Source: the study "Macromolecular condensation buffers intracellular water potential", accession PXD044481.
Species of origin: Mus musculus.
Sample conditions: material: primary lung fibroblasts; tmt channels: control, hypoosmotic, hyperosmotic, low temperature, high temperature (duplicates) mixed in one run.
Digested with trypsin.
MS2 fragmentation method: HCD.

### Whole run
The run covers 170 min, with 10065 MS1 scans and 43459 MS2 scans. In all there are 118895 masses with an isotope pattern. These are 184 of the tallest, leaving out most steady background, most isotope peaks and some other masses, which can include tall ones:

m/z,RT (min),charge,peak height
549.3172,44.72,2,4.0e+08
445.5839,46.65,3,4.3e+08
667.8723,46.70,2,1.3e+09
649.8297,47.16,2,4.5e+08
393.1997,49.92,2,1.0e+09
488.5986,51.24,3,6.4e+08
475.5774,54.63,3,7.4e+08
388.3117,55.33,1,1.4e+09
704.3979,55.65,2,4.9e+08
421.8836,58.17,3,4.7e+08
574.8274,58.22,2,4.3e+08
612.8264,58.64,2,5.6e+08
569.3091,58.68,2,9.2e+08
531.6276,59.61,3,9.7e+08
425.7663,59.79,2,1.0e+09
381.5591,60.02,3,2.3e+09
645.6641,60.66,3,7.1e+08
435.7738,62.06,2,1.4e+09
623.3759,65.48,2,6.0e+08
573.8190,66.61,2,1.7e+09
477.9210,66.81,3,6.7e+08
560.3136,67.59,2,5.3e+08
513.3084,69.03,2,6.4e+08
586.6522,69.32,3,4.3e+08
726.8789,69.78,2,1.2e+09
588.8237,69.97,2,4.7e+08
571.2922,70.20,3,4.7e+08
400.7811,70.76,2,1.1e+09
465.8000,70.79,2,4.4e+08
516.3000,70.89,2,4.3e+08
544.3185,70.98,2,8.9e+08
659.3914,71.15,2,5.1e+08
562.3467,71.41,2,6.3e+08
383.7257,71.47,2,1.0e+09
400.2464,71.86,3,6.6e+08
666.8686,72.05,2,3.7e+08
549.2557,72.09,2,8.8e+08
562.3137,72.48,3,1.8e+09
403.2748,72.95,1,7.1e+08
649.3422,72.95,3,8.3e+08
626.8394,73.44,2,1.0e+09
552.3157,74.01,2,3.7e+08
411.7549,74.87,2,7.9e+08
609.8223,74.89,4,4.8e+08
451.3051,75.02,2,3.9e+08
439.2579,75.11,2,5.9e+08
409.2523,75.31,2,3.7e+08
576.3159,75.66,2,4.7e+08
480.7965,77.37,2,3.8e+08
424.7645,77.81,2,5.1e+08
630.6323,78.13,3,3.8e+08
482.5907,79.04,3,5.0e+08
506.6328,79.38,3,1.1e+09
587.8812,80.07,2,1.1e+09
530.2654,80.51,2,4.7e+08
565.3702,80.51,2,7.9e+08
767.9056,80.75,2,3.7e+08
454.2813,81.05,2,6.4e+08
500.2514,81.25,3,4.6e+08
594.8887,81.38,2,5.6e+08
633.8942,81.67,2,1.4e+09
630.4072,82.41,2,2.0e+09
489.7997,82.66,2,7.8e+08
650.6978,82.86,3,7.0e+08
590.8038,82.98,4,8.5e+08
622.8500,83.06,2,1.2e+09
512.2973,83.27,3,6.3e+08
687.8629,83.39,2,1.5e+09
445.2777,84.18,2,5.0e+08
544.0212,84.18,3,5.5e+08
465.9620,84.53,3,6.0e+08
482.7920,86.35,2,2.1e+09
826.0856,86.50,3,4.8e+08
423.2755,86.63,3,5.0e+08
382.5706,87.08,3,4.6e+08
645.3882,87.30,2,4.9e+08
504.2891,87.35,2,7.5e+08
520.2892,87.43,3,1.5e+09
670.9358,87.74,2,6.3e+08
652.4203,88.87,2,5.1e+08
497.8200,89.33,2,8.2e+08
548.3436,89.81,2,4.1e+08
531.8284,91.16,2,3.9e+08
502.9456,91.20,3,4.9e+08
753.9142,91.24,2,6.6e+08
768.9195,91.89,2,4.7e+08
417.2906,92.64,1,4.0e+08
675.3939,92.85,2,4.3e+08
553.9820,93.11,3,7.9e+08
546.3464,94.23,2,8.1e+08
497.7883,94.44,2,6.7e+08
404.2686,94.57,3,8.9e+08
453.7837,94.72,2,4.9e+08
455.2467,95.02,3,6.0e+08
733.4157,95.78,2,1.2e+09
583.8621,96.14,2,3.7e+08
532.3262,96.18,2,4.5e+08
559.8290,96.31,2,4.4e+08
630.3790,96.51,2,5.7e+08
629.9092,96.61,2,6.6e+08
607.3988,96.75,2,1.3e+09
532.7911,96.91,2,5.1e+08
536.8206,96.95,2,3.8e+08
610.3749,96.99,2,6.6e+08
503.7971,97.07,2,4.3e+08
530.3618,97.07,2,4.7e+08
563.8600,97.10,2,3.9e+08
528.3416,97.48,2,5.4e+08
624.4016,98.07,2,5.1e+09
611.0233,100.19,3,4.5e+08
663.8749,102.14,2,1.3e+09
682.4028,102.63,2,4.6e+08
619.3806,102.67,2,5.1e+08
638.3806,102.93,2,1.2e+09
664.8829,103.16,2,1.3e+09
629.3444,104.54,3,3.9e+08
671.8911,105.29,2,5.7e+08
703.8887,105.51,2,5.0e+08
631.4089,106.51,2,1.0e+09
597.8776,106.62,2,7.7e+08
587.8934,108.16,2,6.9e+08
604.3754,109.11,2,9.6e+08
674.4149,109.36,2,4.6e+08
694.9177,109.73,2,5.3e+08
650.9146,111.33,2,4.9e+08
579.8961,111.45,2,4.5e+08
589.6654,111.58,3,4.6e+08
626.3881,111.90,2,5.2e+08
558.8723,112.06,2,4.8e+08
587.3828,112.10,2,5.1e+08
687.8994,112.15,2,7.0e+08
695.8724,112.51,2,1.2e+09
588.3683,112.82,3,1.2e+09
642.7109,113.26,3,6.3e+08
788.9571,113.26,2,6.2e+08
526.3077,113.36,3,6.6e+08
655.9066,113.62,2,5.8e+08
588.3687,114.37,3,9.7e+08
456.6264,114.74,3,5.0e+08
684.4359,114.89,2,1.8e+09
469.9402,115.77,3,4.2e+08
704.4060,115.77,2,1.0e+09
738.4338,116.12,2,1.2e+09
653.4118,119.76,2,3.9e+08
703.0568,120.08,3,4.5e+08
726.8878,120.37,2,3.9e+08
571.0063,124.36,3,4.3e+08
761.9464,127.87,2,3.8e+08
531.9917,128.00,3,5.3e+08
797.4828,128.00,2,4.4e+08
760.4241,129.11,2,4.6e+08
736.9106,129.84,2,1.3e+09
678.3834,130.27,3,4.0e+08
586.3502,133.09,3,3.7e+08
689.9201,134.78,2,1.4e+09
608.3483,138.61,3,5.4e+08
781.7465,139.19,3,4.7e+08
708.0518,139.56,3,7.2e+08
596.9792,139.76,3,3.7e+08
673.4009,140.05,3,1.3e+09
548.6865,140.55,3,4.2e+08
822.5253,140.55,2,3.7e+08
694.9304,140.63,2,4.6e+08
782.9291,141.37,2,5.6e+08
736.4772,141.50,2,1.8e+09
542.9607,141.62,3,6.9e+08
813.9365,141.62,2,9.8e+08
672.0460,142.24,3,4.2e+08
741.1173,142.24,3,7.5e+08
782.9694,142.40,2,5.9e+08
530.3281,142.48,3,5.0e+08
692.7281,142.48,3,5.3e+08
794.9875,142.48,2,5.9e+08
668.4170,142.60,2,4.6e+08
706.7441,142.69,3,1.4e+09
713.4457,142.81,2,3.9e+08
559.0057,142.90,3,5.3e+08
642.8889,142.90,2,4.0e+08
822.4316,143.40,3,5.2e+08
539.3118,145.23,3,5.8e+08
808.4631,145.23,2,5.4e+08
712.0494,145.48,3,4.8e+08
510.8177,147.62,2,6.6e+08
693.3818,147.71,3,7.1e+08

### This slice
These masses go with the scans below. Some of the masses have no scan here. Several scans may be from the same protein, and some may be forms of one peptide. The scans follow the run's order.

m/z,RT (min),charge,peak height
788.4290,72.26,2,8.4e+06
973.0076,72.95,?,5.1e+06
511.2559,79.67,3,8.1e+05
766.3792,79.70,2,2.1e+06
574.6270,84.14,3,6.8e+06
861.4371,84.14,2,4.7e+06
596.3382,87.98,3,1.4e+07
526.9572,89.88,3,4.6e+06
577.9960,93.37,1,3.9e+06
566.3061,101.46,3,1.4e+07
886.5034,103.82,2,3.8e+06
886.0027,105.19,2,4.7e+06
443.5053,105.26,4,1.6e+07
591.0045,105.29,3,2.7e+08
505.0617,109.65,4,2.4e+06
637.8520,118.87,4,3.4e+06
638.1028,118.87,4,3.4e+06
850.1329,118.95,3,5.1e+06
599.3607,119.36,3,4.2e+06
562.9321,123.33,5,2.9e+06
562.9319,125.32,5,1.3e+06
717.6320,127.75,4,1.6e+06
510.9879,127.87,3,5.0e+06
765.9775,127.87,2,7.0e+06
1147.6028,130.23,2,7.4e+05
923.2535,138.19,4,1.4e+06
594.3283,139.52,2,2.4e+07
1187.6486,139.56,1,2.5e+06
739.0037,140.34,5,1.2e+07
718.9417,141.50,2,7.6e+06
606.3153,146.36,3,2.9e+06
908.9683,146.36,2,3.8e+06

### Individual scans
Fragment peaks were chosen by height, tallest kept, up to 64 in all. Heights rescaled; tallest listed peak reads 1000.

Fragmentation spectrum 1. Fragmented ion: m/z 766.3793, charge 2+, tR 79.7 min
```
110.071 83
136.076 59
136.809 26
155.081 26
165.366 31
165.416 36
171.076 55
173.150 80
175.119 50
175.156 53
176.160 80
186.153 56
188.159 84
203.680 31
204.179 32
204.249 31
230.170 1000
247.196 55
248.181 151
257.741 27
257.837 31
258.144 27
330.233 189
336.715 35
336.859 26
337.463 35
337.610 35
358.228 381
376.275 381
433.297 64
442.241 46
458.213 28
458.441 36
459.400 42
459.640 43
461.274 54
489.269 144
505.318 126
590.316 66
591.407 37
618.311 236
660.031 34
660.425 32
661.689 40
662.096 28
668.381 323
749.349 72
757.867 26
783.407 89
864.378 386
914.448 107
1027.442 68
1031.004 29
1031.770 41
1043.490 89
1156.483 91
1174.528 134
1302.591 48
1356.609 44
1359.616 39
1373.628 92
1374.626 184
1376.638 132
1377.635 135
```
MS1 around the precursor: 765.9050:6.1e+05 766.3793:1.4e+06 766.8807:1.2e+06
Potential peptides:
1. [TMT6plex]-QMEMDYEK[TMT6plex] (99%)
Peaks accounted for: 136.076 [imm. Y]; 230.170 [tag ion]; 330.233 [a1]; 358.228 [b1]; 376.275 [y1]; 461.274 [a2]; 489.269 [b2]; 505.318 [y2]; 590.316 [a3]; 618.311 [b3]; 668.381 [y3]; 749.349 [b4]; 757.867 [prec-NH3²⁺]; 783.407 [y4]; 864.378 [b5]; 914.448 [y5]; 1027.442 [b6]; 1043.490 [y6]; 1156.483 [b7]; 1174.528 [y7]

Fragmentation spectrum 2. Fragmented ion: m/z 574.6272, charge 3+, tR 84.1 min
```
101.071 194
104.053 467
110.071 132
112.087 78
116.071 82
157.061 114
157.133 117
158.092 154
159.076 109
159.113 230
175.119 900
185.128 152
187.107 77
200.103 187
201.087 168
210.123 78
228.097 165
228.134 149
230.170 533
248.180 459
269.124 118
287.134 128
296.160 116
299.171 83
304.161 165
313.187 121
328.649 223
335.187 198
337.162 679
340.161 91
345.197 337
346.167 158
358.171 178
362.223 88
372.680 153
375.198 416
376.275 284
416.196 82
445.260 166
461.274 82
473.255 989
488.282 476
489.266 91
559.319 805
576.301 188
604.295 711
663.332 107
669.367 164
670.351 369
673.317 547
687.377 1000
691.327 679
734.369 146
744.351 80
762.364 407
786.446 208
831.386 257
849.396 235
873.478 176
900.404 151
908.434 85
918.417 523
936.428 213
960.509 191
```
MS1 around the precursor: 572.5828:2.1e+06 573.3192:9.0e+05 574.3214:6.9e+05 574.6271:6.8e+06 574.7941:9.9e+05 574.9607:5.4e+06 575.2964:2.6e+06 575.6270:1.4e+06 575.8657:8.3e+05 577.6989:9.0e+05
Potential peptides:
1. [TMT6plex]-DQMSASSVQALAER (99%)
Peaks accounted for: 101.071 [imm. Q]; 104.053 [imm. M]; 112.087 [imm. R-NH3]; 157.133 [internal-AL-CO]; 158.092 [y1-NH3]; 159.076 [internal-SA]; 159.113 [internal-SV-CO]; 175.119 [y1]; 185.128 [internal-AL]; 187.107 [internal-SV]; 200.103 [internal-QA]; 201.087 [internal-AE]; 228.134 [internal-VQ]; 230.170 [tag ion]; 287.134 [y2-NH3]; 299.171 [internal-VQA]; 304.161 [y2]; 313.187 [internal-QAL]; 335.187 [y6-H2O²⁺]; 345.197 [b1]; 358.171 [y3-NH3]; 375.198 [y3]; 445.260 [a2]; 473.255 [b2]; 488.282 [y4]; 559.319 [y5]; 576.301 [a3]; 604.295 [b3]; 663.332 [a4]; 669.367 [y6-H2O]; 670.351 [y6-NH3]; 673.317 [b4-H2O]; 687.377 [y6]; 691.327 [b4]; 734.369 [a5]; 744.351 [b5-H2O]; 762.364 [b5]; 786.446 [y7]; 831.386 [b6-H2O]; 849.396 [b6]; 873.478 [y8]; 908.434 [a7]; 918.417 [b7-H2O]; 936.428 [b7]; 960.509 [y9]

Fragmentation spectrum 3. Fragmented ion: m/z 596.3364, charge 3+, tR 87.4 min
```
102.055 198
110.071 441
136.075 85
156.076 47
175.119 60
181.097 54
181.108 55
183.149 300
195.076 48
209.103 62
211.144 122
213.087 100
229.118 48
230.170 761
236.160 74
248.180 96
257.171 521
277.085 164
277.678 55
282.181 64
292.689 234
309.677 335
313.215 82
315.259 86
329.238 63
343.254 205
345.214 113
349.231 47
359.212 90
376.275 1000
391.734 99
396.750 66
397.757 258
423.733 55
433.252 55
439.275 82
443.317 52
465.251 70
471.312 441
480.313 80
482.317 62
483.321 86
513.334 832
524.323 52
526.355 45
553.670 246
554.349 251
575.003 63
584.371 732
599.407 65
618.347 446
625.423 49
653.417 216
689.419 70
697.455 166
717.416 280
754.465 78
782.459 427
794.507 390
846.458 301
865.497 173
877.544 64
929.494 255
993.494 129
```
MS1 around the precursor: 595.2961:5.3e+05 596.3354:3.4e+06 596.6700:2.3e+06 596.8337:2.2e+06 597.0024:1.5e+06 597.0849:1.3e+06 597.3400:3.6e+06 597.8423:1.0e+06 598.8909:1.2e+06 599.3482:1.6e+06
Potential peptides:
1. [TMT6plex]-LQM[Oxidation]VEM[Oxidation]PLAHK[TMT6plex] (99%)
Peaks accounted for: 102.055 [imm. E]; 110.071 [imm. H]; 181.108 [internal-AH-CO]; 183.149 [internal-PL-CO]; 209.103 [internal-AH]; 211.144 [internal-PL]; 229.118 [internal-VE]; 230.170 [tag ion]; 257.171 [y2²⁺]; 277.085 [internal-EM[Oxidation]]; 282.181 [internal-PLA]; 292.689 [y3²⁺]; 315.259 [a1]; 343.254 [b1]; 349.231 [y4²⁺]; 376.275 [y1]; 397.757 [y5²⁺]; 443.317 [a2]; 471.312 [b2]; 513.334 [y2]; 554.349 [b3-CH4SO]; 575.003 [prec-CH4SO³⁺]; 584.371 [y3]; 618.347 [b3]; 653.417 [b4-CH4SO]; 689.419 [a4]; 697.455 [y4]; 717.416 [b4]; 782.459 [b5-CH4SO]; 794.507 [y5]; 846.458 [b5]; 877.544 [y6-CH4SO]; 929.494 [b6-CH4SO]; 993.494 [b6]

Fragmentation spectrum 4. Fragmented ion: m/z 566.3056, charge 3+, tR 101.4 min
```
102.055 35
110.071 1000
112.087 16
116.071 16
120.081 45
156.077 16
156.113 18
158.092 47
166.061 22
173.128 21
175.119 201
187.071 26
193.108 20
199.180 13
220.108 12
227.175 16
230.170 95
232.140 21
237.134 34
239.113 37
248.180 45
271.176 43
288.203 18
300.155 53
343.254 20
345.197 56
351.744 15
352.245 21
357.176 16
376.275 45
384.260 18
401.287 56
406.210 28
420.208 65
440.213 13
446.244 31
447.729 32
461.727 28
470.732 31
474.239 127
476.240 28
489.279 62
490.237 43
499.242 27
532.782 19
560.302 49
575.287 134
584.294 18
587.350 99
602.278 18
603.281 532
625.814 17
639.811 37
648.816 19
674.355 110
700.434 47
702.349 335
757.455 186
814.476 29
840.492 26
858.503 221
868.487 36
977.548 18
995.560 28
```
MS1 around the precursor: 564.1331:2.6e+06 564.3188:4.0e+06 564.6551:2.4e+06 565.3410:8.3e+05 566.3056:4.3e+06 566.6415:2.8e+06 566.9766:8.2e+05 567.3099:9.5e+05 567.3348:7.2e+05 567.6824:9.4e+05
Potential peptides:
1. [TMT6plex]-DEEVHTGLGELLR (99%)
Peaks accounted for: 102.055 [imm. E]; 110.071 [imm. H]; 112.087 [imm. R-NH3]; 158.092 [y1-NH3]; 175.119 [y1]; 187.071 [internal-GE]; 199.180 [internal-LL-CO]; 227.175 [internal-LL]; 230.170 [tag ion]; 237.134 [internal-VH]; 239.113 [internal-HT]; 271.176 [y2-NH3]; 288.203 [y2]; 300.155 [internal-LGE]; 345.197 [b1]; 357.176 [internal-GLGE]; 384.260 [y3-NH3]; 401.287 [y3]; 420.208 [b5²⁺]; 446.244 [a2]; 461.727 [b6-H2O²⁺]; 470.732 [b6²⁺]; 474.239 [b2]; 489.279 [y9-H2O²⁺]; 490.237 [b7-H2O²⁺]; 499.242 [b7²⁺]; 560.302 [prec-H2O³⁺]; 575.287 [a3]; 584.294 [b9²⁺]; 587.350 [y5]; 603.281 [b3]; 639.811 [b10-H2O²⁺]; 648.816 [b10²⁺]; 674.355 [a4]; 700.434 [y6]; 702.349 [b4]; 757.455 [y7]; 840.492 [y8-H2O]; 858.503 [y8]; 977.548 [y9-H2O]; 995.560 [y9]

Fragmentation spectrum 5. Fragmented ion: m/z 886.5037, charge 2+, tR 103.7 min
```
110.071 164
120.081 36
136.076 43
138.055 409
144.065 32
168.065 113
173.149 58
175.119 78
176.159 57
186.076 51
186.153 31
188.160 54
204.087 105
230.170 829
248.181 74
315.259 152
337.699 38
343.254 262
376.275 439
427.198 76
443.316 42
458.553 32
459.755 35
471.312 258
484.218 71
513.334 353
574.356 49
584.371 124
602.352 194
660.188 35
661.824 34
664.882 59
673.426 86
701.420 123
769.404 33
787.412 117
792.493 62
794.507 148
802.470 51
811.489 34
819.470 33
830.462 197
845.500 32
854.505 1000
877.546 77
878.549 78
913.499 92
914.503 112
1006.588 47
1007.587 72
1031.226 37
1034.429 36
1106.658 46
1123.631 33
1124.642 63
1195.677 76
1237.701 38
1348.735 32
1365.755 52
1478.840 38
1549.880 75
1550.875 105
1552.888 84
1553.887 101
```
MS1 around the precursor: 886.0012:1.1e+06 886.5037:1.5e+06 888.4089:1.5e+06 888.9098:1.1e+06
Potential peptides:
1. [TMT6plex]-LQMVEM[Oxidation]PLAHK[TMT6plex] isolated at M+1 (99%)
Peaks accounted for: 110.071 [imm. H]; 230.170 [tag ion]; 315.259 [a1]; 343.254 [b1]; 376.275 [y1]; 443.316 [a2]; 471.312 [b2]; 513.334 [y2]; 574.356 [a3]; 584.371 [y3]; 602.352 [b3]; 673.426 [a4]; 701.420 [b4]; 794.507 [y5]; 802.470 [a5]; 830.462 [b5]; 877.546 [y6-CH4SO]; 878.549 [y6-CH4SO 13C]; 913.499 [b6-CH4SO]; 914.503 [b6-CH4SO 13C]; 1006.588 [y7-CH4SO]; 1007.587 [y7-CH4SO 13C]; 1123.631 [b8-CH4SO]; 1124.642 [b8-CH4SO 13C]

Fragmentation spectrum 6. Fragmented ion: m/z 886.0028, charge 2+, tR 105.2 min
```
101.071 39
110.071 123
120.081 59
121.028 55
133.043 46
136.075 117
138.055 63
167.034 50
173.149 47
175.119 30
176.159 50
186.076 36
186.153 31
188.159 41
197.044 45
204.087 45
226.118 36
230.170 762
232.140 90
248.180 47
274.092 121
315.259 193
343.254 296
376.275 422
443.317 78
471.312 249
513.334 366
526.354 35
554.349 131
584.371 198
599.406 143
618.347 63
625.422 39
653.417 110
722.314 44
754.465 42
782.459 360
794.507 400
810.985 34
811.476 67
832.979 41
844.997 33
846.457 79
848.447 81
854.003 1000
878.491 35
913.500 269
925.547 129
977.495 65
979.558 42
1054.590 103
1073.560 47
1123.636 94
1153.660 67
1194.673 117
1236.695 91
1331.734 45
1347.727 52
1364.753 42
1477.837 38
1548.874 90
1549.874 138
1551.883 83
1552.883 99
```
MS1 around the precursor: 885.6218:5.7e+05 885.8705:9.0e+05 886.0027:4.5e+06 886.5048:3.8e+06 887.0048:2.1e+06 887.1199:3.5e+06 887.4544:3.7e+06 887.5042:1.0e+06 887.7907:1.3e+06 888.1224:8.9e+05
Against scan 3, the neutral mass is about 16.00 Da lighter. Shared peaks include that scan's b1, b2, b3, b5, y1, y2, y3 and y5. Shifted by that mass: that scan's b6 to 977.495.
Potential peptides:
1. [TMT6plex]-LQM[Oxidation]VEMPLAHK[TMT6plex] (99%)
Peaks accounted for: 101.071 [imm. Q]; 110.071 [imm. H]; 230.170 [tag ion]; 315.259 [a1]; 343.254 [b1]; 376.275 [y1]; 443.317 [a2]; 471.312 [b2]; 513.334 [y2]; 554.349 [b3-CH4SO]; 584.371 [y3]; 618.347 [b3]; 653.417 [b4-CH4SO]; 782.459 [b5-CH4SO]; 794.507 [y5]; 846.457 [b5]; 854.003 [prec-CH4SO²⁺]; 913.500 [b6-CH4SO]; 925.547 [y6]; 977.495 [b6]; 1054.590 [y7]; 1123.636 [b8-CH4SO]; 1153.660 [y8]; 1194.673 [b9-CH4SO]; 1236.695 [y9-CH4SO]; 1331.734 [b10-CH4SO]; 1364.753 [y10-CH4SO]

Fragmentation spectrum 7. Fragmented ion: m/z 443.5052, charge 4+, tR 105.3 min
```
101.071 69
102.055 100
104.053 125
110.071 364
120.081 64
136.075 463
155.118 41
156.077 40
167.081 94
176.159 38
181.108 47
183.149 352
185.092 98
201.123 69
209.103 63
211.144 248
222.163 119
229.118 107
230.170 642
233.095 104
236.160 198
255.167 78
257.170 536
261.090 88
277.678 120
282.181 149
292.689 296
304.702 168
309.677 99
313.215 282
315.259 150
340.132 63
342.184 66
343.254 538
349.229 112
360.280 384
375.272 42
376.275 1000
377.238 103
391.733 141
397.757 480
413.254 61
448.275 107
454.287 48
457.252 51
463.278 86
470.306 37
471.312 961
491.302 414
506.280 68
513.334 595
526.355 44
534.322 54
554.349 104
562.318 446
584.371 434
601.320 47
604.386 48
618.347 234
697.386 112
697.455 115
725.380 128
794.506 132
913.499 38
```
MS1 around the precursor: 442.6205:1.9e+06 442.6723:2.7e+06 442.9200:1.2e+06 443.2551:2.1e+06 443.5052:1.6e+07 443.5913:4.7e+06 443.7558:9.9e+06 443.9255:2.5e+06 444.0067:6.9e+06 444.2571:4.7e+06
The same neutral mass as scan 6, at another charge and at about the same time. Recurring here: that scan's b1, b2, b3, y1, y2, y3 and y5.
Potential peptides:
1. [TMT6plex]-LQM[Oxidation]VEMPLAHK[TMT6plex] (99%)
Peaks accounted for: 101.071 [imm. Q]; 102.055 [imm. E]; 104.053 [imm. M]; 110.071 [imm. H]; 181.108 [internal-AH-CO]; 183.149 [internal-PL-CO]; 201.123 [internal-VE-CO]; 209.103 [internal-AH]; 211.144 [internal-PL]; 229.118 [internal-VE]; 230.170 [tag ion]; 233.095 [internal-EM-CO]; 257.170 [y2²⁺]; 261.090 [internal-EM]; 282.181 [internal-PLA]; 292.689 [y3²⁺]; 315.259 [a1]; 342.184 [internal-MPL]; 343.254 [b1]; 349.229 [y4²⁺]; 376.275 [y1]; 397.757 [y5²⁺]; 454.287 [b2-NH3]; 463.278 [y6²⁺]; 471.312 [b2]; 513.334 [y2]; 554.349 [b3-CH4SO]; 584.371 [y3]; 601.320 [b3-NH3]; 618.347 [b3]; 697.455 [y4]; 794.506 [y5]; 913.499 [b6-CH4SO]

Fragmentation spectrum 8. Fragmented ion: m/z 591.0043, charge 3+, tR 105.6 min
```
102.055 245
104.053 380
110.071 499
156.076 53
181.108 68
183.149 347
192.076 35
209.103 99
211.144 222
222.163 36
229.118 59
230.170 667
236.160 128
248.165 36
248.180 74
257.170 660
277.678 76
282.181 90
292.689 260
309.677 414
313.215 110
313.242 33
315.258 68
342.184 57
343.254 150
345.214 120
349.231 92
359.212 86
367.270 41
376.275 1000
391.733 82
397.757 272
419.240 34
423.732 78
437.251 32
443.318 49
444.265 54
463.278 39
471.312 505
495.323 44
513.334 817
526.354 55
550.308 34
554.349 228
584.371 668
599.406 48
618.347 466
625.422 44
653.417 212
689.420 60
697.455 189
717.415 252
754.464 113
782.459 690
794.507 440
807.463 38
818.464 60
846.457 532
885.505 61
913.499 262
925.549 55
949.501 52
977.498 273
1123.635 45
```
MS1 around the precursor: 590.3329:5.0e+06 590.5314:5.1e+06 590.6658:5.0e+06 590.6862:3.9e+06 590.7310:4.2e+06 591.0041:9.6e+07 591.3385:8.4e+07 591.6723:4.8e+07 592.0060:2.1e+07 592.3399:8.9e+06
The same neutral mass as scan 6, at another charge and at about the same time. Shared peaks include that scan's b3, b5, b6, y1, y2, y3, y5 and y6.
Potential peptides:
1. [TMT6plex]-LQM[Oxidation]VEMPLAHK[TMT6plex] (99%)
Peaks accounted for: 102.055 [imm. E]; 104.053 [imm. M]; 110.071 [imm. H]; 181.108 [internal-AH-CO]; 183.149 [internal-PL-CO]; 209.103 [internal-AH]; 211.144 [internal-PL]; 229.118 [internal-VE]; 230.170 [tag ion]; 257.170 [y2²⁺]; 282.181 [internal-PLA]; 292.689 [y3²⁺]; 315.258 [a1]; 342.184 [internal-MPL]; 343.254 [b1]; 349.231 [y4²⁺]; 376.275 [y1]; 397.757 [y5²⁺]; 419.240 [internal-PLAH]; 443.318 [a2]; 463.278 [y6²⁺]; 471.312 [b2]; 495.323 [y2-H2O]; 513.334 [y2]; 554.349 [b3-CH4SO]; 584.371 [y3]; 618.347 [b3]; 653.417 [b4-CH4SO]; 689.420 [a4]; 697.455 [y4]; 717.415 [b4]; 782.459 [b5-CH4SO]; 794.507 [y5]; 818.464 [a5]; 846.457 [b5]; 913.499 [b6-CH4SO]; 925.549 [y6]; 949.501 [a6]; 977.498 [b6]; 1123.635 [b8-CH4SO]

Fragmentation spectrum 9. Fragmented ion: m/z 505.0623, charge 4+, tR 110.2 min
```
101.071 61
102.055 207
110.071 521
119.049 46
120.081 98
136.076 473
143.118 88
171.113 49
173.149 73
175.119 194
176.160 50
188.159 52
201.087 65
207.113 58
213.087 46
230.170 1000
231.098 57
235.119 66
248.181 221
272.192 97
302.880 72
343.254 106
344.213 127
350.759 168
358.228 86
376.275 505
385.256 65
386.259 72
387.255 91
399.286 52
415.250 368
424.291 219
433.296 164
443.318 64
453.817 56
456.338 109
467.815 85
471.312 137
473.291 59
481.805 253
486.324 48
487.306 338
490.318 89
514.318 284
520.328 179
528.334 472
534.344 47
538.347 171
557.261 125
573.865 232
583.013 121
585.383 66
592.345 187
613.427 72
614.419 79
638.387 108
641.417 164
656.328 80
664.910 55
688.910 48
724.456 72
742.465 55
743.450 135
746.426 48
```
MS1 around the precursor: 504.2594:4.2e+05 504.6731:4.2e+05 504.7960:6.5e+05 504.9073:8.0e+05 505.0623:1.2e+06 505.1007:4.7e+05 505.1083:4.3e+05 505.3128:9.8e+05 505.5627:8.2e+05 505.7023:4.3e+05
Potential peptides:
1. [TMT6plex]-AGLGLTEAIDK[TMT6plex]NK[TMT6plex] (99%)
Peaks accounted for: 102.055 [imm. E]; 230.170 [tag ion]; 358.228 [b2]; 376.275 [y1]; 424.291 [y3²⁺]; 443.318 [a3]; 471.312 [b3]; 473.291 [y2-NH3]; 481.805 [y4²⁺]; 490.318 [y2]; 528.334 [b4]; 538.347 [y5²⁺]; 573.865 [y6²⁺]; 613.427 [a5]; 638.387 [y7²⁺]; 641.417 [b5]; 688.910 [y8²⁺]; 724.456 [b6-H2O]; 742.465 [b6]

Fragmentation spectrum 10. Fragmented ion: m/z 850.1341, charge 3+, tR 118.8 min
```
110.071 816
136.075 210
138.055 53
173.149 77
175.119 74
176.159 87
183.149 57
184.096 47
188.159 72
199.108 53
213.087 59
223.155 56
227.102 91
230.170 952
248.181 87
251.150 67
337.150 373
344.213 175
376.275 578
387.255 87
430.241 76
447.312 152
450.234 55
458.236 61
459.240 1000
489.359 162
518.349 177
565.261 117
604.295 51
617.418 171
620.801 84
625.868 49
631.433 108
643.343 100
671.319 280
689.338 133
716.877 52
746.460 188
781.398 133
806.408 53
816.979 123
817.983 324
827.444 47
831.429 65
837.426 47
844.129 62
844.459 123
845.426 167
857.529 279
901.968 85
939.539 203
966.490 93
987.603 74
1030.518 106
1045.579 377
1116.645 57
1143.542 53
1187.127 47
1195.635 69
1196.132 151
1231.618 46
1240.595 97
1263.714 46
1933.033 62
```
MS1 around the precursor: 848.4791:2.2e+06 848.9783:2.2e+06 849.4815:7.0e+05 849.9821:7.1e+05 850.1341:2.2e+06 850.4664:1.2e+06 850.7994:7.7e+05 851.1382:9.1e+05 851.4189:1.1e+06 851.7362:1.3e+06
Potential peptides:
1. [TMT6plex]-NDPDAGK[TMT6plex]EFEQIEQLK[TMT6plex] (99%)
Peaks accounted for: 213.087 [internal-DP]; 230.170 [tag ion]; 344.213 [b1]; 376.275 [y1]; 459.240 [b2]; 489.359 [y2]; 617.418 [y3]; 643.343 [b8²⁺]; 671.319 [b4]; 716.877 [b9²⁺]; 746.460 [y4]; 781.398 [b10²⁺]; 827.444 [internal-PDAGK[TMT6plex]E]; 844.129 [prec-H2O³⁺]; 844.459 [prec-NH3³⁺]; 845.426 [b11²⁺]; 901.968 [b12²⁺]; 939.539 [y12²⁺]; 966.490 [b13²⁺]; 987.603 [y6]; 1030.518 [b14²⁺]; 1045.579 [y14²⁺]; 1116.645 [y7]; 1263.714 [y8]

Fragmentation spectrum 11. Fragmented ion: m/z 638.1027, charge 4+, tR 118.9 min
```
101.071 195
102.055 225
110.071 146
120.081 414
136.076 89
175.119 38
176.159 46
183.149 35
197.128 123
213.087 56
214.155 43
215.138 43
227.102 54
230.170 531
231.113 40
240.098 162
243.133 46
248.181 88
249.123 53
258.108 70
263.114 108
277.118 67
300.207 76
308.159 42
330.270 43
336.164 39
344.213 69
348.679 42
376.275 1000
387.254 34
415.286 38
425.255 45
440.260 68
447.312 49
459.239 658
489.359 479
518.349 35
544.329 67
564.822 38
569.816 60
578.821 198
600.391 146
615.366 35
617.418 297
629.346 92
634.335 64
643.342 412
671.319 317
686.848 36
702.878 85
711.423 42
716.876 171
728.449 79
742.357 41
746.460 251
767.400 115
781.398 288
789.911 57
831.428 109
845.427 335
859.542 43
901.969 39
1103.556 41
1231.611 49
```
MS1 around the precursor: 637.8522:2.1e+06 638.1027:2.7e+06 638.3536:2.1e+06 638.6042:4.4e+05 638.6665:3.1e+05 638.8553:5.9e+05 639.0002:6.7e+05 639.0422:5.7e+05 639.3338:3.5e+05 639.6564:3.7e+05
Potential peptides:
1. [TMT6plex]-NDPDAGK[TMT6plex]EFEQIEQLK[TMT6plex] isolated at M+1 (99%)
Peaks accounted for: 101.071 [imm. Q]; 102.055 [imm. E]; 120.081 [imm. F]; 213.087 [internal-DP]; 215.138 [internal-IE-CO]; 230.170 [tag ion]; 240.098 [internal-EQ-H2O]; 243.133 [internal-IE]; 249.123 [internal-EF-CO]; 258.108 [internal-EQ]; 277.118 [internal-EF]; 344.213 [b1]; 376.275 [y1]; 415.286 [internal-GK[TMT6plex]]; 459.239 [b2]; 489.359 [y2]; 544.329 [internal-GK[TMT6plex]E]; 569.816 [b7-H2O²⁺]; 578.821 [b7²⁺]; 600.391 [y3-NH3]; 615.366 [internal-AGK[TMT6plex]E]; 617.418 [y3]; 634.335 [b8-H2O²⁺]; 643.342 [b8²⁺]; 671.319 [b4]; 716.876 [b9²⁺]; 728.449 [y4-H2O]; 742.357 [b5]; 746.460 [y4]; 781.398 [b10²⁺]; 845.427 [b11²⁺]; 859.542 [y5]; 901.969 [b12²⁺]

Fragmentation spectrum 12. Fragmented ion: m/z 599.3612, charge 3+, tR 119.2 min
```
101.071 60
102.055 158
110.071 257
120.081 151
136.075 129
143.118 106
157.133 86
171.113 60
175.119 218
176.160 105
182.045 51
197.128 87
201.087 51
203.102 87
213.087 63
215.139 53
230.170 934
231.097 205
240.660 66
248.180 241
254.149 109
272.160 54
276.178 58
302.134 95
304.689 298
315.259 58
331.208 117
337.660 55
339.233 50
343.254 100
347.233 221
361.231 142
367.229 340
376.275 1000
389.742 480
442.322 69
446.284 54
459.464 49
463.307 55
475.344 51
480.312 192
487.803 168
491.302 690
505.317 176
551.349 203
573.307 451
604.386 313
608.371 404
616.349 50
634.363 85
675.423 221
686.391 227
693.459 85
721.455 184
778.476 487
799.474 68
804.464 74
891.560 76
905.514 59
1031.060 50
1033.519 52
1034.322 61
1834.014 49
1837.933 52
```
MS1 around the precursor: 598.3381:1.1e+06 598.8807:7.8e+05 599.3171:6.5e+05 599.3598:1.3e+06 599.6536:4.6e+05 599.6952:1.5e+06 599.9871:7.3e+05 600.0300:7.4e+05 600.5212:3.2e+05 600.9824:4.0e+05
Potential peptides:
1. [TMT6plex]-HLAGLGLTEAIDK[TMT6plex] (99%)
Peaks accounted for: 102.055 [imm. E]; 110.071 [imm. H]; 143.118 [internal-GL-CO]; 171.113 [internal-GL]; 197.128 [internal-LT-H2O]; 201.087 [internal-EA]; 203.102 [internal-TE-CO]; 213.087 [internal-TE-H2O]; 215.139 [internal-LT]; 230.170 [tag ion]; 231.097 [internal-TE]; 240.660 [b2²⁺]; 254.149 [internal-GLT-H2O]; 272.160 [internal-GLT]; 276.178 [b3²⁺]; 302.134 [internal-TEA]; 304.689 [b4²⁺]; 339.233 [a1]; 361.231 [b5²⁺]; 367.229 [b1]; 376.275 [y1]; 389.742 [b6²⁺]; 446.284 [b7²⁺]; 480.312 [b2]; 487.803 [b8-H2O²⁺]; 491.302 [y2]; 551.349 [b3]; 604.386 [y3]; 608.371 [b4]; 675.423 [y4]; 693.459 [a5]; 721.455 [b5]; 778.476 [b6]; 804.464 [y5]; 891.560 [b7]; 905.514 [y6]

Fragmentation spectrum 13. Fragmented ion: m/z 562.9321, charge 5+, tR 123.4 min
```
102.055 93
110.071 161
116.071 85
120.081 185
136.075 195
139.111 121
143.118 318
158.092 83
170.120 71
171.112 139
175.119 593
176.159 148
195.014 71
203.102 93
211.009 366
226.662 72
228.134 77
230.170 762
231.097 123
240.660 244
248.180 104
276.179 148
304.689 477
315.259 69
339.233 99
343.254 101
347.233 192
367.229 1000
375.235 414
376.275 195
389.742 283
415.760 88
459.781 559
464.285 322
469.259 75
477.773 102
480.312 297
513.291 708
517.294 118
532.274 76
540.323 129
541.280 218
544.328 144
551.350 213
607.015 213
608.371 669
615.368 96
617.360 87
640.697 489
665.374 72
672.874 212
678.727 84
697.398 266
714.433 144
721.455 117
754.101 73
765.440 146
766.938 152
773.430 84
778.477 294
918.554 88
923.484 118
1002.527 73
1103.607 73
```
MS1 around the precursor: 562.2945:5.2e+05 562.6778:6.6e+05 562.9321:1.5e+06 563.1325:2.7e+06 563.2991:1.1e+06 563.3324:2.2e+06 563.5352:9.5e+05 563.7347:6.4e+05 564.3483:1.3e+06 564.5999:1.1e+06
Against scan 12, the neutral mass is about 1014.56 Da heavier. Recurring here: that scan's b2²⁺, b3, b3²⁺, b4, b4²⁺, b5, b6 and b6²⁺.
Potential peptides:
1. [TMT6plex]-HLAGLGLTEAIDK[TMT6plex]N[Deamidated]K[TMT6plex]ADLSR (98%)
Peaks accounted for: 102.055 [imm. E]; 110.071 [imm. H]; 143.118 [internal-GL-CO]; 158.092 [y1-NH3]; 171.112 [internal-GL]; 175.119 [y1]; 203.102 [internal-TE-CO]; 228.134 [internal-GLG]; 230.170 [tag ion]; 231.097 [internal-TE]; 240.660 [b2²⁺]; 276.179 [b3²⁺]; 304.689 [b4²⁺]; 339.233 [a1]; 367.229 [b1]; 375.235 [y3]; 389.742 [b6²⁺]; 459.781 [y6²⁺]; 464.285 [y8³⁺]; 480.312 [b2]; 517.294 [y7²⁺]; 540.323 [y10³⁺]; 544.328 [internal-N[Deamidated]K[TMT6plex]A]; 551.350 [b3]; 607.015 [y12³⁺]; 608.371 [b4]; 640.697 [y13³⁺]; 697.398 [y15³⁺]; 721.455 [b5]; 754.101 [y17³⁺]; 778.477 [b6]; 918.554 [y6]

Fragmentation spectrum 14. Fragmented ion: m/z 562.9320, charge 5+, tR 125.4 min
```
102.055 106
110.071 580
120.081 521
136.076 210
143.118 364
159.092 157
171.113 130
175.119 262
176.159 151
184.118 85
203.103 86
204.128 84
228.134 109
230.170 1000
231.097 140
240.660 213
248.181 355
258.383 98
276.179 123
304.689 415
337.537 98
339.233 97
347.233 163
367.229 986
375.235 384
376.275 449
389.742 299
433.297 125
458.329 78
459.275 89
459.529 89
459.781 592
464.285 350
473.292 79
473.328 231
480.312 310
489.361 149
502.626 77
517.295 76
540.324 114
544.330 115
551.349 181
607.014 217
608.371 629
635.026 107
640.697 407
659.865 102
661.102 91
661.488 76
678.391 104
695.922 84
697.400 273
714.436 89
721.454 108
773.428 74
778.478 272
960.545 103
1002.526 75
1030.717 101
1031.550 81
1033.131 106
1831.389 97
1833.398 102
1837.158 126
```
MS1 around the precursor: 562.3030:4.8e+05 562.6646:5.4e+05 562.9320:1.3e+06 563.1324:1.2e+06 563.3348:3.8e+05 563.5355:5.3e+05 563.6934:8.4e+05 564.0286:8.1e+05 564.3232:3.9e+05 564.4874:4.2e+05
Same precursor as scan 13, but 2 min later. The peaks in common include scan 13's y3, y6²⁺, y7²⁺, y8³⁺, y10³⁺, y12³⁺, y13³⁺ and y15³⁺.
Potential peptides:
1. [TMT6plex]-HLAGLGLTEAIDK[TMT6plex]N[Deamidated]K[TMT6plex]ADLSR (95%)
Peaks accounted for: 102.055 [imm. E]; 110.071 [imm. H]; 143.118 [internal-GL-CO]; 171.113 [internal-GL]; 175.119 [y1]; 184.118 [b1²⁺]; 203.103 [internal-TE-CO]; 228.134 [internal-GLG]; 230.170 [tag ion]; 231.097 [internal-TE]; 240.660 [b2²⁺]; 276.179 [b3²⁺]; 304.689 [b4²⁺]; 339.233 [a1]; 367.229 [b1]; 375.235 [y3]; 389.742 [b6²⁺]; 459.781 [y6²⁺]; 464.285 [y8³⁺]; 473.292 [internal-DK[TMT6plex]]; 480.312 [b2]; 502.626 [y9³⁺]; 517.295 [y7²⁺]; 540.324 [y10³⁺]; 544.330 [internal-N[Deamidated]K[TMT6plex]A]; 551.349 [b3]; 607.014 [y12³⁺]; 608.371 [b4]; 640.697 [y13³⁺]; 678.391 [y14³⁺]; 695.922 [y8²⁺]; 697.400 [y15³⁺]; 721.454 [b5]; 778.478 [b6]; 960.545 [y13²⁺]

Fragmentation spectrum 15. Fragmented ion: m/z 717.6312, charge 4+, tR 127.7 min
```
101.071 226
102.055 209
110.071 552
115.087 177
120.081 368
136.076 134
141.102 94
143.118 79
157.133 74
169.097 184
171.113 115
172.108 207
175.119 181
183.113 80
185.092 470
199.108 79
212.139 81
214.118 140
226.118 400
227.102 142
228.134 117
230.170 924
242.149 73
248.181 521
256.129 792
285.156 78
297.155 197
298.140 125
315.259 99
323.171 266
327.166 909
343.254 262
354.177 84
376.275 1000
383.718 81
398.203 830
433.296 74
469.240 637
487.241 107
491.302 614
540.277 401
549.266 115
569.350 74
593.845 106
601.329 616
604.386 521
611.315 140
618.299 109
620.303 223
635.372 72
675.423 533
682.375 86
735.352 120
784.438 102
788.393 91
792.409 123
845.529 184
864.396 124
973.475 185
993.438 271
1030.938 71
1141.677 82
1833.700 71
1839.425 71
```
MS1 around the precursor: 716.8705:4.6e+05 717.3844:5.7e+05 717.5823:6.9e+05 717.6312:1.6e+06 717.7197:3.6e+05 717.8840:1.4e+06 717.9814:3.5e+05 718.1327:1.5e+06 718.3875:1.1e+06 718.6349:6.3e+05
Potential peptides:
1. [Acetyl]-AAAAAAAAVGDPQPPQPEAPAQGLALDK[TMT6plex] (90%)
Peaks accounted for: 101.071 [imm. Q]; 102.055 [imm. E]; 141.102 [internal-AP-CO]; 143.118 [internal-AV-CO]; 169.097 [internal-AP]; 171.113 [internal-AV]; 185.092 [b2]; 199.108 [internal-PE-CO]; 214.118 [internal-AAA]; 226.118 [internal-PQ]; 227.102 [internal-PE]; 228.134 [a3]; 230.170 [tag ion]; 242.149 [internal-AAV]; 256.129 [b3]; 285.156 [internal-AAAA]; 297.155 [internal-PAQ]; 298.140 [internal-PEA]; 323.171 [internal-PQP]; 327.166 [b4]; 354.177 [internal-PAQG]; 376.275 [y1]; 398.203 [b5]; 469.240 [b6]; 491.302 [y2]; 540.277 [b7]; 549.266 [internal-PPQPE]; 604.386 [y3]; 611.315 [b8]; 620.303 [internal-PPQPEA]; 675.423 [y4]; 845.529 [y6]; 1141.677 [y9]

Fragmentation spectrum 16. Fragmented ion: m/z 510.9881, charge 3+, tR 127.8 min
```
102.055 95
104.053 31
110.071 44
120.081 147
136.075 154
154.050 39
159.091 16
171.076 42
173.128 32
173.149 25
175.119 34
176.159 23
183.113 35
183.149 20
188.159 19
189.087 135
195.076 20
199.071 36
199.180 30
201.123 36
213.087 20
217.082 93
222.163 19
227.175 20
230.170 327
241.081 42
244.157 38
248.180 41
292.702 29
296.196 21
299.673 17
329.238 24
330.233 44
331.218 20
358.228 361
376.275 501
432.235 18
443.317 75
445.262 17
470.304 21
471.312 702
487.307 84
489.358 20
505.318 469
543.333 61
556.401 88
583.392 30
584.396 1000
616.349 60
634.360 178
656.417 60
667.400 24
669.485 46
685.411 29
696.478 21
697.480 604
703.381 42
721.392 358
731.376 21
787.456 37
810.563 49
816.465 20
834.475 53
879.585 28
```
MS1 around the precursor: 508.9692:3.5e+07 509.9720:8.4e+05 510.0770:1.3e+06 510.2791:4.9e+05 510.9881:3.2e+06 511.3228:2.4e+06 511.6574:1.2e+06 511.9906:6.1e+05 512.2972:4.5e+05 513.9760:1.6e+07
Potential peptides:
1. [TMT6plex]-QLLLLSEEK[TMT6plex] (99%)
Peaks accounted for: 102.055 [imm. E]; 173.128 [internal-LS-CO]; 183.113 [internal-LS-H2O]; 189.087 [internal-SE-CO]; 199.071 [internal-SE-H2O]; 199.180 [internal-LL-CO]; 201.123 [internal-LS]; 217.082 [internal-SE]; 227.175 [internal-LL]; 230.170 [tag ion]; 244.157 [y2-H2O²⁺]; 330.233 [a1]; 358.228 [b1]; 376.275 [y1]; 443.317 [a2]; 471.312 [b2]; 487.307 [y2-H2O]; 505.318 [y2]; 556.401 [a3]; 584.396 [b3]; 616.349 [y3-H2O]; 634.360 [y3]; 669.485 [a4]; 697.480 [b4]; 703.381 [y4-H2O]; 721.392 [y4]; 810.563 [b5]; 816.465 [y5-H2O]; 834.475 [y5]; 879.585 [b6-H2O]

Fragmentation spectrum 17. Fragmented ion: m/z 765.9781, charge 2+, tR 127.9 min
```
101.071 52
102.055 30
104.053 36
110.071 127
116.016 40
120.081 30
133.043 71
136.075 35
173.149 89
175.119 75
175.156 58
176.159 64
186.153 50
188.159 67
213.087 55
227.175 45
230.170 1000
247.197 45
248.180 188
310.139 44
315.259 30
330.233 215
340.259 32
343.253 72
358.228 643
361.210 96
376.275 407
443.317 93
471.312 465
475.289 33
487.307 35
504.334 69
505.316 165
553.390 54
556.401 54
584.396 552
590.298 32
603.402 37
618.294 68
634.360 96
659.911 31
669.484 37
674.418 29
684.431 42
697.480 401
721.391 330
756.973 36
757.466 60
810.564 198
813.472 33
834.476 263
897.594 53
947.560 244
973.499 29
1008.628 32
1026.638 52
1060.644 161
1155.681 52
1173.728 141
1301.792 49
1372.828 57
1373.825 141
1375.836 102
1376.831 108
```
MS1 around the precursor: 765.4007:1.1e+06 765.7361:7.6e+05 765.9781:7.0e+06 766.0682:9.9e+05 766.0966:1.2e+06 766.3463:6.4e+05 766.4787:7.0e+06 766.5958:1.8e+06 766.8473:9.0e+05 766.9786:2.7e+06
Same neutral mass as scan 16, at another charge and at about the same time. Recurring here: that scan's b3, b4, b5, y1, y2, y3, y4 and y5.
Potential peptides:
1. [TMT6plex]-QLLLLSEEK[TMT6plex] (99%)
Peaks accounted for: 101.071 [imm. Q]; 102.055 [imm. E]; 227.175 [internal-LL]; 230.170 [tag ion]; 330.233 [a1]; 340.259 [internal-LLL]; 358.228 [b1]; 376.275 [y1]; 443.317 [a2]; 471.312 [b2]; 487.307 [y2-H2O]; 505.316 [y2]; 556.401 [a3]; 584.396 [b3]; 634.360 [y3]; 669.484 [a4]; 697.480 [b4]; 721.391 [y4]; 756.973 [prec-H2O²⁺]; 757.466 [prec-NH3²⁺]; 810.564 [b5]; 834.476 [y5]; 897.594 [b6]; 947.560 [y6]; 1008.628 [b7-H2O]; 1026.638 [b7]; 1060.644 [y7]; 1155.681 [b8]; 1173.728 [y8]

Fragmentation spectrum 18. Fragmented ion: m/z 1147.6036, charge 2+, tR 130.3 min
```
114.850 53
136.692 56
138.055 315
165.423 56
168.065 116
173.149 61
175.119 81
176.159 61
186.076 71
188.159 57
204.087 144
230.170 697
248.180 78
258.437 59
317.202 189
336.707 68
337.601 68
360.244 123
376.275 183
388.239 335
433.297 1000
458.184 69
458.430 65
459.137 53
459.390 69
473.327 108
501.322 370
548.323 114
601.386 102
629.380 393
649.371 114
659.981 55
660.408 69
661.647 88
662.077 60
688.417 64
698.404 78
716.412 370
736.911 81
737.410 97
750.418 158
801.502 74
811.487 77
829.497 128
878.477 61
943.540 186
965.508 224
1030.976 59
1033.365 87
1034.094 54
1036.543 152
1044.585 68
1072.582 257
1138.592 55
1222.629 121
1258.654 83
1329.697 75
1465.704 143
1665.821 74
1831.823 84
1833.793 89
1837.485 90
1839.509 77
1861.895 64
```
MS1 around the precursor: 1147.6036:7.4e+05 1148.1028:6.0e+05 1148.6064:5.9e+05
Potential peptides:
1. [TMT6plex]-SALQSINEWASQTTDGK[TMT6plex] (99%)
Peaks accounted for: 230.170 [tag ion]; 317.202 [b1]; 360.244 [a2]; 376.275 [y1]; 388.239 [b2]; 433.297 [y2]; 473.327 [a3]; 501.322 [b3]; 548.323 [y3]; 601.386 [a4]; 629.380 [b4]; 649.371 [y4]; 688.417 [a5]; 698.404 [b5-H2O]; 716.412 [b5]; 750.418 [y5]; 801.502 [a6]; 811.487 [b6-H2O]; 829.497 [b6]; 878.477 [y6]; 943.540 [b7]; 965.508 [y7]; 1036.543 [y8]; 1044.585 [a8]; 1072.582 [b8]; 1138.592 [prec-H2O²⁺]; 1222.629 [y9]; 1258.654 [b9]; 1329.697 [b10]; 1465.704 [y11]; 1665.821 [y13]; 1861.895 [b15]

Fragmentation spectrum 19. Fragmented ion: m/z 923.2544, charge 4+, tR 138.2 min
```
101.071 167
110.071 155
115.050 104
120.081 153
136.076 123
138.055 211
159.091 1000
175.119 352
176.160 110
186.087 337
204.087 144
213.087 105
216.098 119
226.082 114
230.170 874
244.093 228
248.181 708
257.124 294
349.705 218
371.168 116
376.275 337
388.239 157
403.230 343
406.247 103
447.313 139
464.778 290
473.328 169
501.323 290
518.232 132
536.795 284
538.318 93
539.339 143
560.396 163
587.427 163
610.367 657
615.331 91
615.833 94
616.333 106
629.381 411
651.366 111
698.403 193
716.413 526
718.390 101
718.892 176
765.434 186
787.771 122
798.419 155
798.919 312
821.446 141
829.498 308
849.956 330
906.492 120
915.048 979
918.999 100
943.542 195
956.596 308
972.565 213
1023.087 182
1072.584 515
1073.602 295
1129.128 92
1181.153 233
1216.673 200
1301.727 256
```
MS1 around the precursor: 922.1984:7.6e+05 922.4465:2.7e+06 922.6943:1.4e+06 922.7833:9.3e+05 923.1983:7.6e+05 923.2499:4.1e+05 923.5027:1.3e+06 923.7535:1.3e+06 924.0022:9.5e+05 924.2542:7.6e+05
Compared with scan 18, this peptide measures about 1395.80 Da heavier. The peaks in common include that scan's b2, b3, b4, b5, b6, b7 and b8.
Potential peptides:
1. [TMT6plex]-SALQSINEWASQTTDGK[TMT6plex]LPEVTK[TMT6plex]DVER (99%)
Peaks accounted for: 101.071 [imm. Q]; 159.091 [imm. W]; 175.119 [y1]; 216.098 [internal-QS]; 226.082 [internal-NE-H2O]; 230.170 [tag ion]; 244.093 [internal-NE]; 388.239 [b2]; 403.230 [y3]; 473.328 [a3]; 501.323 [b3]; 538.318 [y7²⁺]; 610.367 [y12³⁺]; 629.381 [b4]; 651.366 [y9²⁺]; 698.403 [b5-H2O]; 716.413 [b5]; 787.771 [y17³⁺]; 829.498 [b6]; 915.048 [y12²⁺]; 918.999 [prec-NH3⁴⁺]; 943.542 [b7]; 972.565 [y13²⁺]; 1023.087 [y14²⁺]; 1072.584 [b8]; 1073.602 [y15²⁺]; 1129.128 [y16-NH3²⁺]; 1181.153 [y17²⁺]; 1216.673 [y18²⁺]; 1301.727 [y9]

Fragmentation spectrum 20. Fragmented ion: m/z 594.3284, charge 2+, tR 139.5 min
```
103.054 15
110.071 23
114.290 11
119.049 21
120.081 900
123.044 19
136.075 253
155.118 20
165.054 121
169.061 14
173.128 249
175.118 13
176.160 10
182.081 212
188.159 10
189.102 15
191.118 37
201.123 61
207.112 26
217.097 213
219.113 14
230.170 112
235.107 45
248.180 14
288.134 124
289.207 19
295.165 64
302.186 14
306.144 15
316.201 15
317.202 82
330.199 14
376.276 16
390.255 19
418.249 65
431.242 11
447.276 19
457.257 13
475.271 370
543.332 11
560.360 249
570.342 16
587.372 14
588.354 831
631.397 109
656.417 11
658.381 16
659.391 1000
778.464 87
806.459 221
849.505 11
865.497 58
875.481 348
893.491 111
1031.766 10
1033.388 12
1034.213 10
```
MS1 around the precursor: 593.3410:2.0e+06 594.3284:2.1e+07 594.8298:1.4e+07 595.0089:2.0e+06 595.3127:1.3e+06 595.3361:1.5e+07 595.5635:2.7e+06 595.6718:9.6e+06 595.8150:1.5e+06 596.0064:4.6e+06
Potential peptides:
1. [TMT6plex]-STGLAFSLY (99%)
Peaks accounted for: 120.081 [imm. F]; 136.075 [imm. Y]; 173.128 [internal-SL-CO]; 182.081 [y1]; 191.118 [internal-AF-CO]; 201.123 [internal-SL]; 207.112 [internal-FS-CO]; 217.097 [internal-FS-H2O]; 219.113 [internal-AF]; 230.170 [tag ion]; 235.107 [internal-FS]; 288.134 [internal-AFS-H2O]; 289.207 [a1]; 295.165 [y2]; 306.144 [internal-AFS]; 317.202 [b1]; 390.255 [a2]; 418.249 [b2]; 447.276 [a3]; 457.257 [b3-H2O]; 475.271 [b3]; 560.360 [a4]; 570.342 [b4-H2O]; 588.354 [b4]; 631.397 [a5]; 659.391 [b5]; 778.464 [a6]; 806.459 [b6]; 865.497 [a7]; 875.481 [b7-H2O]; 893.491 [b7]

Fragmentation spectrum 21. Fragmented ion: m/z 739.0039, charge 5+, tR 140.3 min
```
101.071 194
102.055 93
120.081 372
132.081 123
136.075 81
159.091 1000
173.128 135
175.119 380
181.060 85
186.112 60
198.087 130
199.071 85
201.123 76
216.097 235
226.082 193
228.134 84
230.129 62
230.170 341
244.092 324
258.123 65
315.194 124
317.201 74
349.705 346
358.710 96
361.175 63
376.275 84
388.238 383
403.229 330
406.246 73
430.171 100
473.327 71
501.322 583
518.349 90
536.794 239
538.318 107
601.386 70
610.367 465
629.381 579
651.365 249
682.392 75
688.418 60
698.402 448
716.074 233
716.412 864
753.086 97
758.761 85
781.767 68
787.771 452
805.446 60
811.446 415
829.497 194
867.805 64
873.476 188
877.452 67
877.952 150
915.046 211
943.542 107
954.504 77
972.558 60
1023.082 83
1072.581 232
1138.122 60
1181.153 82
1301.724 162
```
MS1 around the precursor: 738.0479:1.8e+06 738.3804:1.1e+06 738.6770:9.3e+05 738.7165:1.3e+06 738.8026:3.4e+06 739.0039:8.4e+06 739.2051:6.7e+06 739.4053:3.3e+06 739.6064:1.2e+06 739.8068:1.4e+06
Potential peptides:
1. [TMT6plex]-SALQSINEWASQTTDGK[TMT6plex]LPEVTK[TMT6plex]DVER isolated at M+1 (98%)
Peaks accounted for: 101.071 [imm. Q]; 102.055 [imm. E]; 159.091 [imm. W]; 173.128 [internal-SI-CO]; 175.119 [y1]; 198.087 [internal-QS-H2O]; 201.123 [internal-SI]; 216.097 [internal-QS]; 226.082 [internal-NE-H2O]; 228.134 [internal-IN]; 230.129 [internal-WA-CO]; 230.170 [tag ion]; 244.092 [internal-NE]; 258.123 [internal-WA]; 317.201 [b1]; 388.238 [b2]; 403.229 [y3]; 430.171 [internal-NEW]; 473.327 [a3]; 501.322 [b3]; 538.318 [y7²⁺]; 601.386 [a4]; 610.367 [y12³⁺]; 629.381 [b4]; 651.365 [y9²⁺]; 682.392 [y14³⁺]; 688.418 [a5]; 698.402 [b5-H2O]; 716.074 [y15³⁺]; 716.412 [b5]; 758.761 [y16³⁺]; 787.771 [y17³⁺]; 811.446 [y18³⁺]; 829.497 [b6]; 873.476 [y19³⁺]; 915.046 [y12²⁺]; 943.542 [b7]; 954.504 [y21³⁺]; 972.558 [y13²⁺]; 1023.082 [y14²⁺]; 1072.581 [b8]; 1181.153 [y17²⁺]; 1301.724 [y9]

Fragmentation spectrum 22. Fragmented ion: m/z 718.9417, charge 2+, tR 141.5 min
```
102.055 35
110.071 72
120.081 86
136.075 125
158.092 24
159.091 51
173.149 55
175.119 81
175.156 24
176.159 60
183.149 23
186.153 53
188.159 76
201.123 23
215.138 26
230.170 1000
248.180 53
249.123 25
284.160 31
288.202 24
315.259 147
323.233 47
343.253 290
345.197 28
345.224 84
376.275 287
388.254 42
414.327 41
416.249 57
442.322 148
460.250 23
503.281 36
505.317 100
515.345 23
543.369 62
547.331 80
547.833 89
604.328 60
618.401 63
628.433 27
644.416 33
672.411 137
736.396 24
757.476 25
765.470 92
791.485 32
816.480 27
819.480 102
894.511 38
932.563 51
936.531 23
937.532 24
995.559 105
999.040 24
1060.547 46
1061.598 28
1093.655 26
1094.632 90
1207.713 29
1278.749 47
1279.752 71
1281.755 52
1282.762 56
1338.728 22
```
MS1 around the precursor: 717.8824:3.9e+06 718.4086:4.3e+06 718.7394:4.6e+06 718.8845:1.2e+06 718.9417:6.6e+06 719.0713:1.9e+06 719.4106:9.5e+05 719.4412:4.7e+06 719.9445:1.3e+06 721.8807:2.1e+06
Potential peptides:
1. [TMT6plex]-LVTEFLEK[TMT6plex] (99%)
Peaks accounted for: 102.055 [imm. E]; 120.081 [imm. F]; 230.170 [tag ion]; 315.259 [a1]; 343.253 [b1]; 376.275 [y1]; 414.327 [a2]; 442.322 [b2]; 505.317 [y2]; 543.369 [b3]; 618.401 [y3]; 644.416 [a4]; 672.411 [b4]; 765.470 [y4]; 791.485 [a5]; 819.480 [b5]; 894.511 [y5]; 932.563 [b6]; 995.559 [y6]; 1061.598 [b7]; 1094.632 [y7]

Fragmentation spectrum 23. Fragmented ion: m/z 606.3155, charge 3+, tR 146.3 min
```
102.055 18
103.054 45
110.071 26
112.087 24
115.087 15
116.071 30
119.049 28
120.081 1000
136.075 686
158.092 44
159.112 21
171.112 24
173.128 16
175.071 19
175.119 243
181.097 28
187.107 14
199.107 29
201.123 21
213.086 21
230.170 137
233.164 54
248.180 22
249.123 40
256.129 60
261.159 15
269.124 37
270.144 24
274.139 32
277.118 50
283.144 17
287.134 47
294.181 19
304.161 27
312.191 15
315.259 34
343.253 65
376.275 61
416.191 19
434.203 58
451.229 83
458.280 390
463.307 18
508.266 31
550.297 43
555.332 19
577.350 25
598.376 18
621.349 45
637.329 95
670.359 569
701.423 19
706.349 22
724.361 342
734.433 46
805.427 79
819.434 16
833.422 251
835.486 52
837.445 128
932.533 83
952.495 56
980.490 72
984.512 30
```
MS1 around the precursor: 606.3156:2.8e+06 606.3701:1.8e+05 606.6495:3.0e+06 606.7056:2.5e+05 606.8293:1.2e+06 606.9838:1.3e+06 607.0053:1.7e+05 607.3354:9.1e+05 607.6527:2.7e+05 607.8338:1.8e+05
Potential peptides:
1. [TMT6plex]-LDPDYFISSVFER (99%)
Peaks accounted for: 102.055 [imm. E]; 112.087 [imm. R-NH3]; 120.081 [imm. F]; 136.075 [imm. Y]; 158.092 [y1-NH3]; 159.112 [internal-SV-CO]; 173.128 [internal-IS-CO]; 175.071 [internal-SS]; 175.119 [y1]; 187.107 [internal-SV]; 201.123 [internal-IS]; 213.086 [internal-DP]; 230.170 [tag ion]; 233.164 [internal-FI-CO]; 249.123 [internal-FE-CO]; 256.129 [internal-SSV-H2O]; 261.159 [internal-FI]; 274.139 [internal-SSV]; 277.118 [internal-FE]; 287.134 [y2-NH3]; 304.161 [y2]; 315.259 [a1]; 343.253 [b1]; 434.203 [y3-NH3]; 451.229 [y3]; 458.280 [b2]; 550.297 [y4]; 555.332 [b3]; 637.329 [y5]; 670.359 [b4]; 706.349 [y6-H2O]; 724.361 [y6]; 805.427 [a5]; 819.434 [y7-H2O]; 833.422 [b5]; 837.445 [y7]; 952.495 [a6]; 980.490 [b6]; 984.512 [y8]

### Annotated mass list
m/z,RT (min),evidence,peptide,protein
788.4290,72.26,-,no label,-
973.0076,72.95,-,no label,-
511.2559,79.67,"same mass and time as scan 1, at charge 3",[TMT6plex]-QMEMDYEK[TMT6plex],Hook2
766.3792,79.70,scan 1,[TMT6plex]-QMEMDYEK[TMT6plex],Hook2
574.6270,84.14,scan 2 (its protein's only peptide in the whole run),[TMT6plex]-DQMSASSVQALAER,Stx6 (rests on one peptide)
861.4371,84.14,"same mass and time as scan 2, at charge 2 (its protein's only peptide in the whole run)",[TMT6plex]-DQMSASSVQALAER,Stx6 (rests on one peptide)
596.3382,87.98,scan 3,[TMT6plex]-LQM[Oxidation]VEM[Oxidation]PLAHK[TMT6plex],Serpinh1
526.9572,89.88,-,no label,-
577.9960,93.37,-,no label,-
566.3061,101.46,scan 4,[TMT6plex]-DEEVHTGLGELLR,Serpinh1
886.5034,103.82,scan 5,[TMT6plex]-LQMVEM[Oxidation]PLAHK[TMT6plex] isolated at M+1,Serpinh1
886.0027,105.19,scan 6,[TMT6plex]-LQM[Oxidation]VEMPLAHK[TMT6plex],Serpinh1
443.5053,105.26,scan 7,[TMT6plex]-LQM[Oxidation]VEMPLAHK[TMT6plex],Serpinh1
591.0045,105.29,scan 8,[TMT6plex]-LQM[Oxidation]VEMPLAHK[TMT6plex],Serpinh1
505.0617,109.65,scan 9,[TMT6plex]-AGLGLTEAIDK[TMT6plex]NK[TMT6plex],Serpinh1
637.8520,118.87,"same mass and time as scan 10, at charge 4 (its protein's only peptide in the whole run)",[TMT6plex]-NDPDAGK[TMT6plex]EFEQIEQLK[TMT6plex],Emb (rests on one peptide)
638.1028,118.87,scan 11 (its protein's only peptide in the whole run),[TMT6plex]-NDPDAGK[TMT6plex]EFEQIEQLK[TMT6plex] isolated at M+1,Emb (rests on one peptide)
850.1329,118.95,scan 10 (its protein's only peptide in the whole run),[TMT6plex]-NDPDAGK[TMT6plex]EFEQIEQLK[TMT6plex],Emb (rests on one peptide)
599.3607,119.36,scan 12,[TMT6plex]-HLAGLGLTEAIDK[TMT6plex],Serpinh1
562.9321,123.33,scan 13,[TMT6plex]-HLAGLGLTEAIDK[TMT6plex]N[Deamidated]K[TMT6plex]ADLSR,Serpinh1
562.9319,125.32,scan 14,[TMT6plex]-HLAGLGLTEAIDK[TMT6plex]N[Deamidated]K[TMT6plex]ADLSR,Serpinh1
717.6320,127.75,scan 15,[Acetyl]-AAAAAAAAVGDPQPPQPEAPAQGLALDK[TMT6plex],Ubr3
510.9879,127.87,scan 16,[TMT6plex]-QLLLLSEEK[TMT6plex],Hook2
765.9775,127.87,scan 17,[TMT6plex]-QLLLLSEEK[TMT6plex],Hook2
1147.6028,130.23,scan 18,[TMT6plex]-SALQSINEWASQTTDGK[TMT6plex],Serpinh1
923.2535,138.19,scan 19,[TMT6plex]-SALQSINEWASQTTDGK[TMT6plex]LPEVTK[TMT6plex]DVER,Serpinh1
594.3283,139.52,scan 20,[TMT6plex]-STGLAFSLY,Serpinh1
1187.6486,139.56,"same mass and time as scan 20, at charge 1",[TMT6plex]-STGLAFSLY,Serpinh1
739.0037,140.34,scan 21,[TMT6plex]-SALQSINEWASQTTDGK[TMT6plex]LPEVTK[TMT6plex]DVER isolated at M+1,Serpinh1
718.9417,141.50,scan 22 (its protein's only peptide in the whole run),[TMT6plex]-LVTEFLEK[TMT6plex],Adh7 (rests on one peptide)
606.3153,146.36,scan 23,[TMT6plex]-LDPDYFISSVFER,Ubr3
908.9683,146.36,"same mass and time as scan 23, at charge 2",[TMT6plex]-LDPDYFISSVFER,Ubr3

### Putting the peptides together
- Scans 1, 16 and 17: 2 peptides of Protein Hook homolog 2 (Hook2, Q7TMK6). These scans cover residues 200-208 and 642-649 of its 716 residues.
- Scans 3, 4, 5, 6, 7, 8, 9, 12, 13, 14, 18, 19, 20 and 21: 8 peptides of Serpin H1 (Serpinh1, P19324). These scans cover residues 46-54, 103-115, 167-193, 252-262 and 319-338 of its 417 residues.
- Scans 15 and 23: 2 peptides of E3 ubiquitin-protein ligase UBR3 (Ubr3, Q5U430). These scans cover residues 2-29 and 723-735 of its 1889 residues.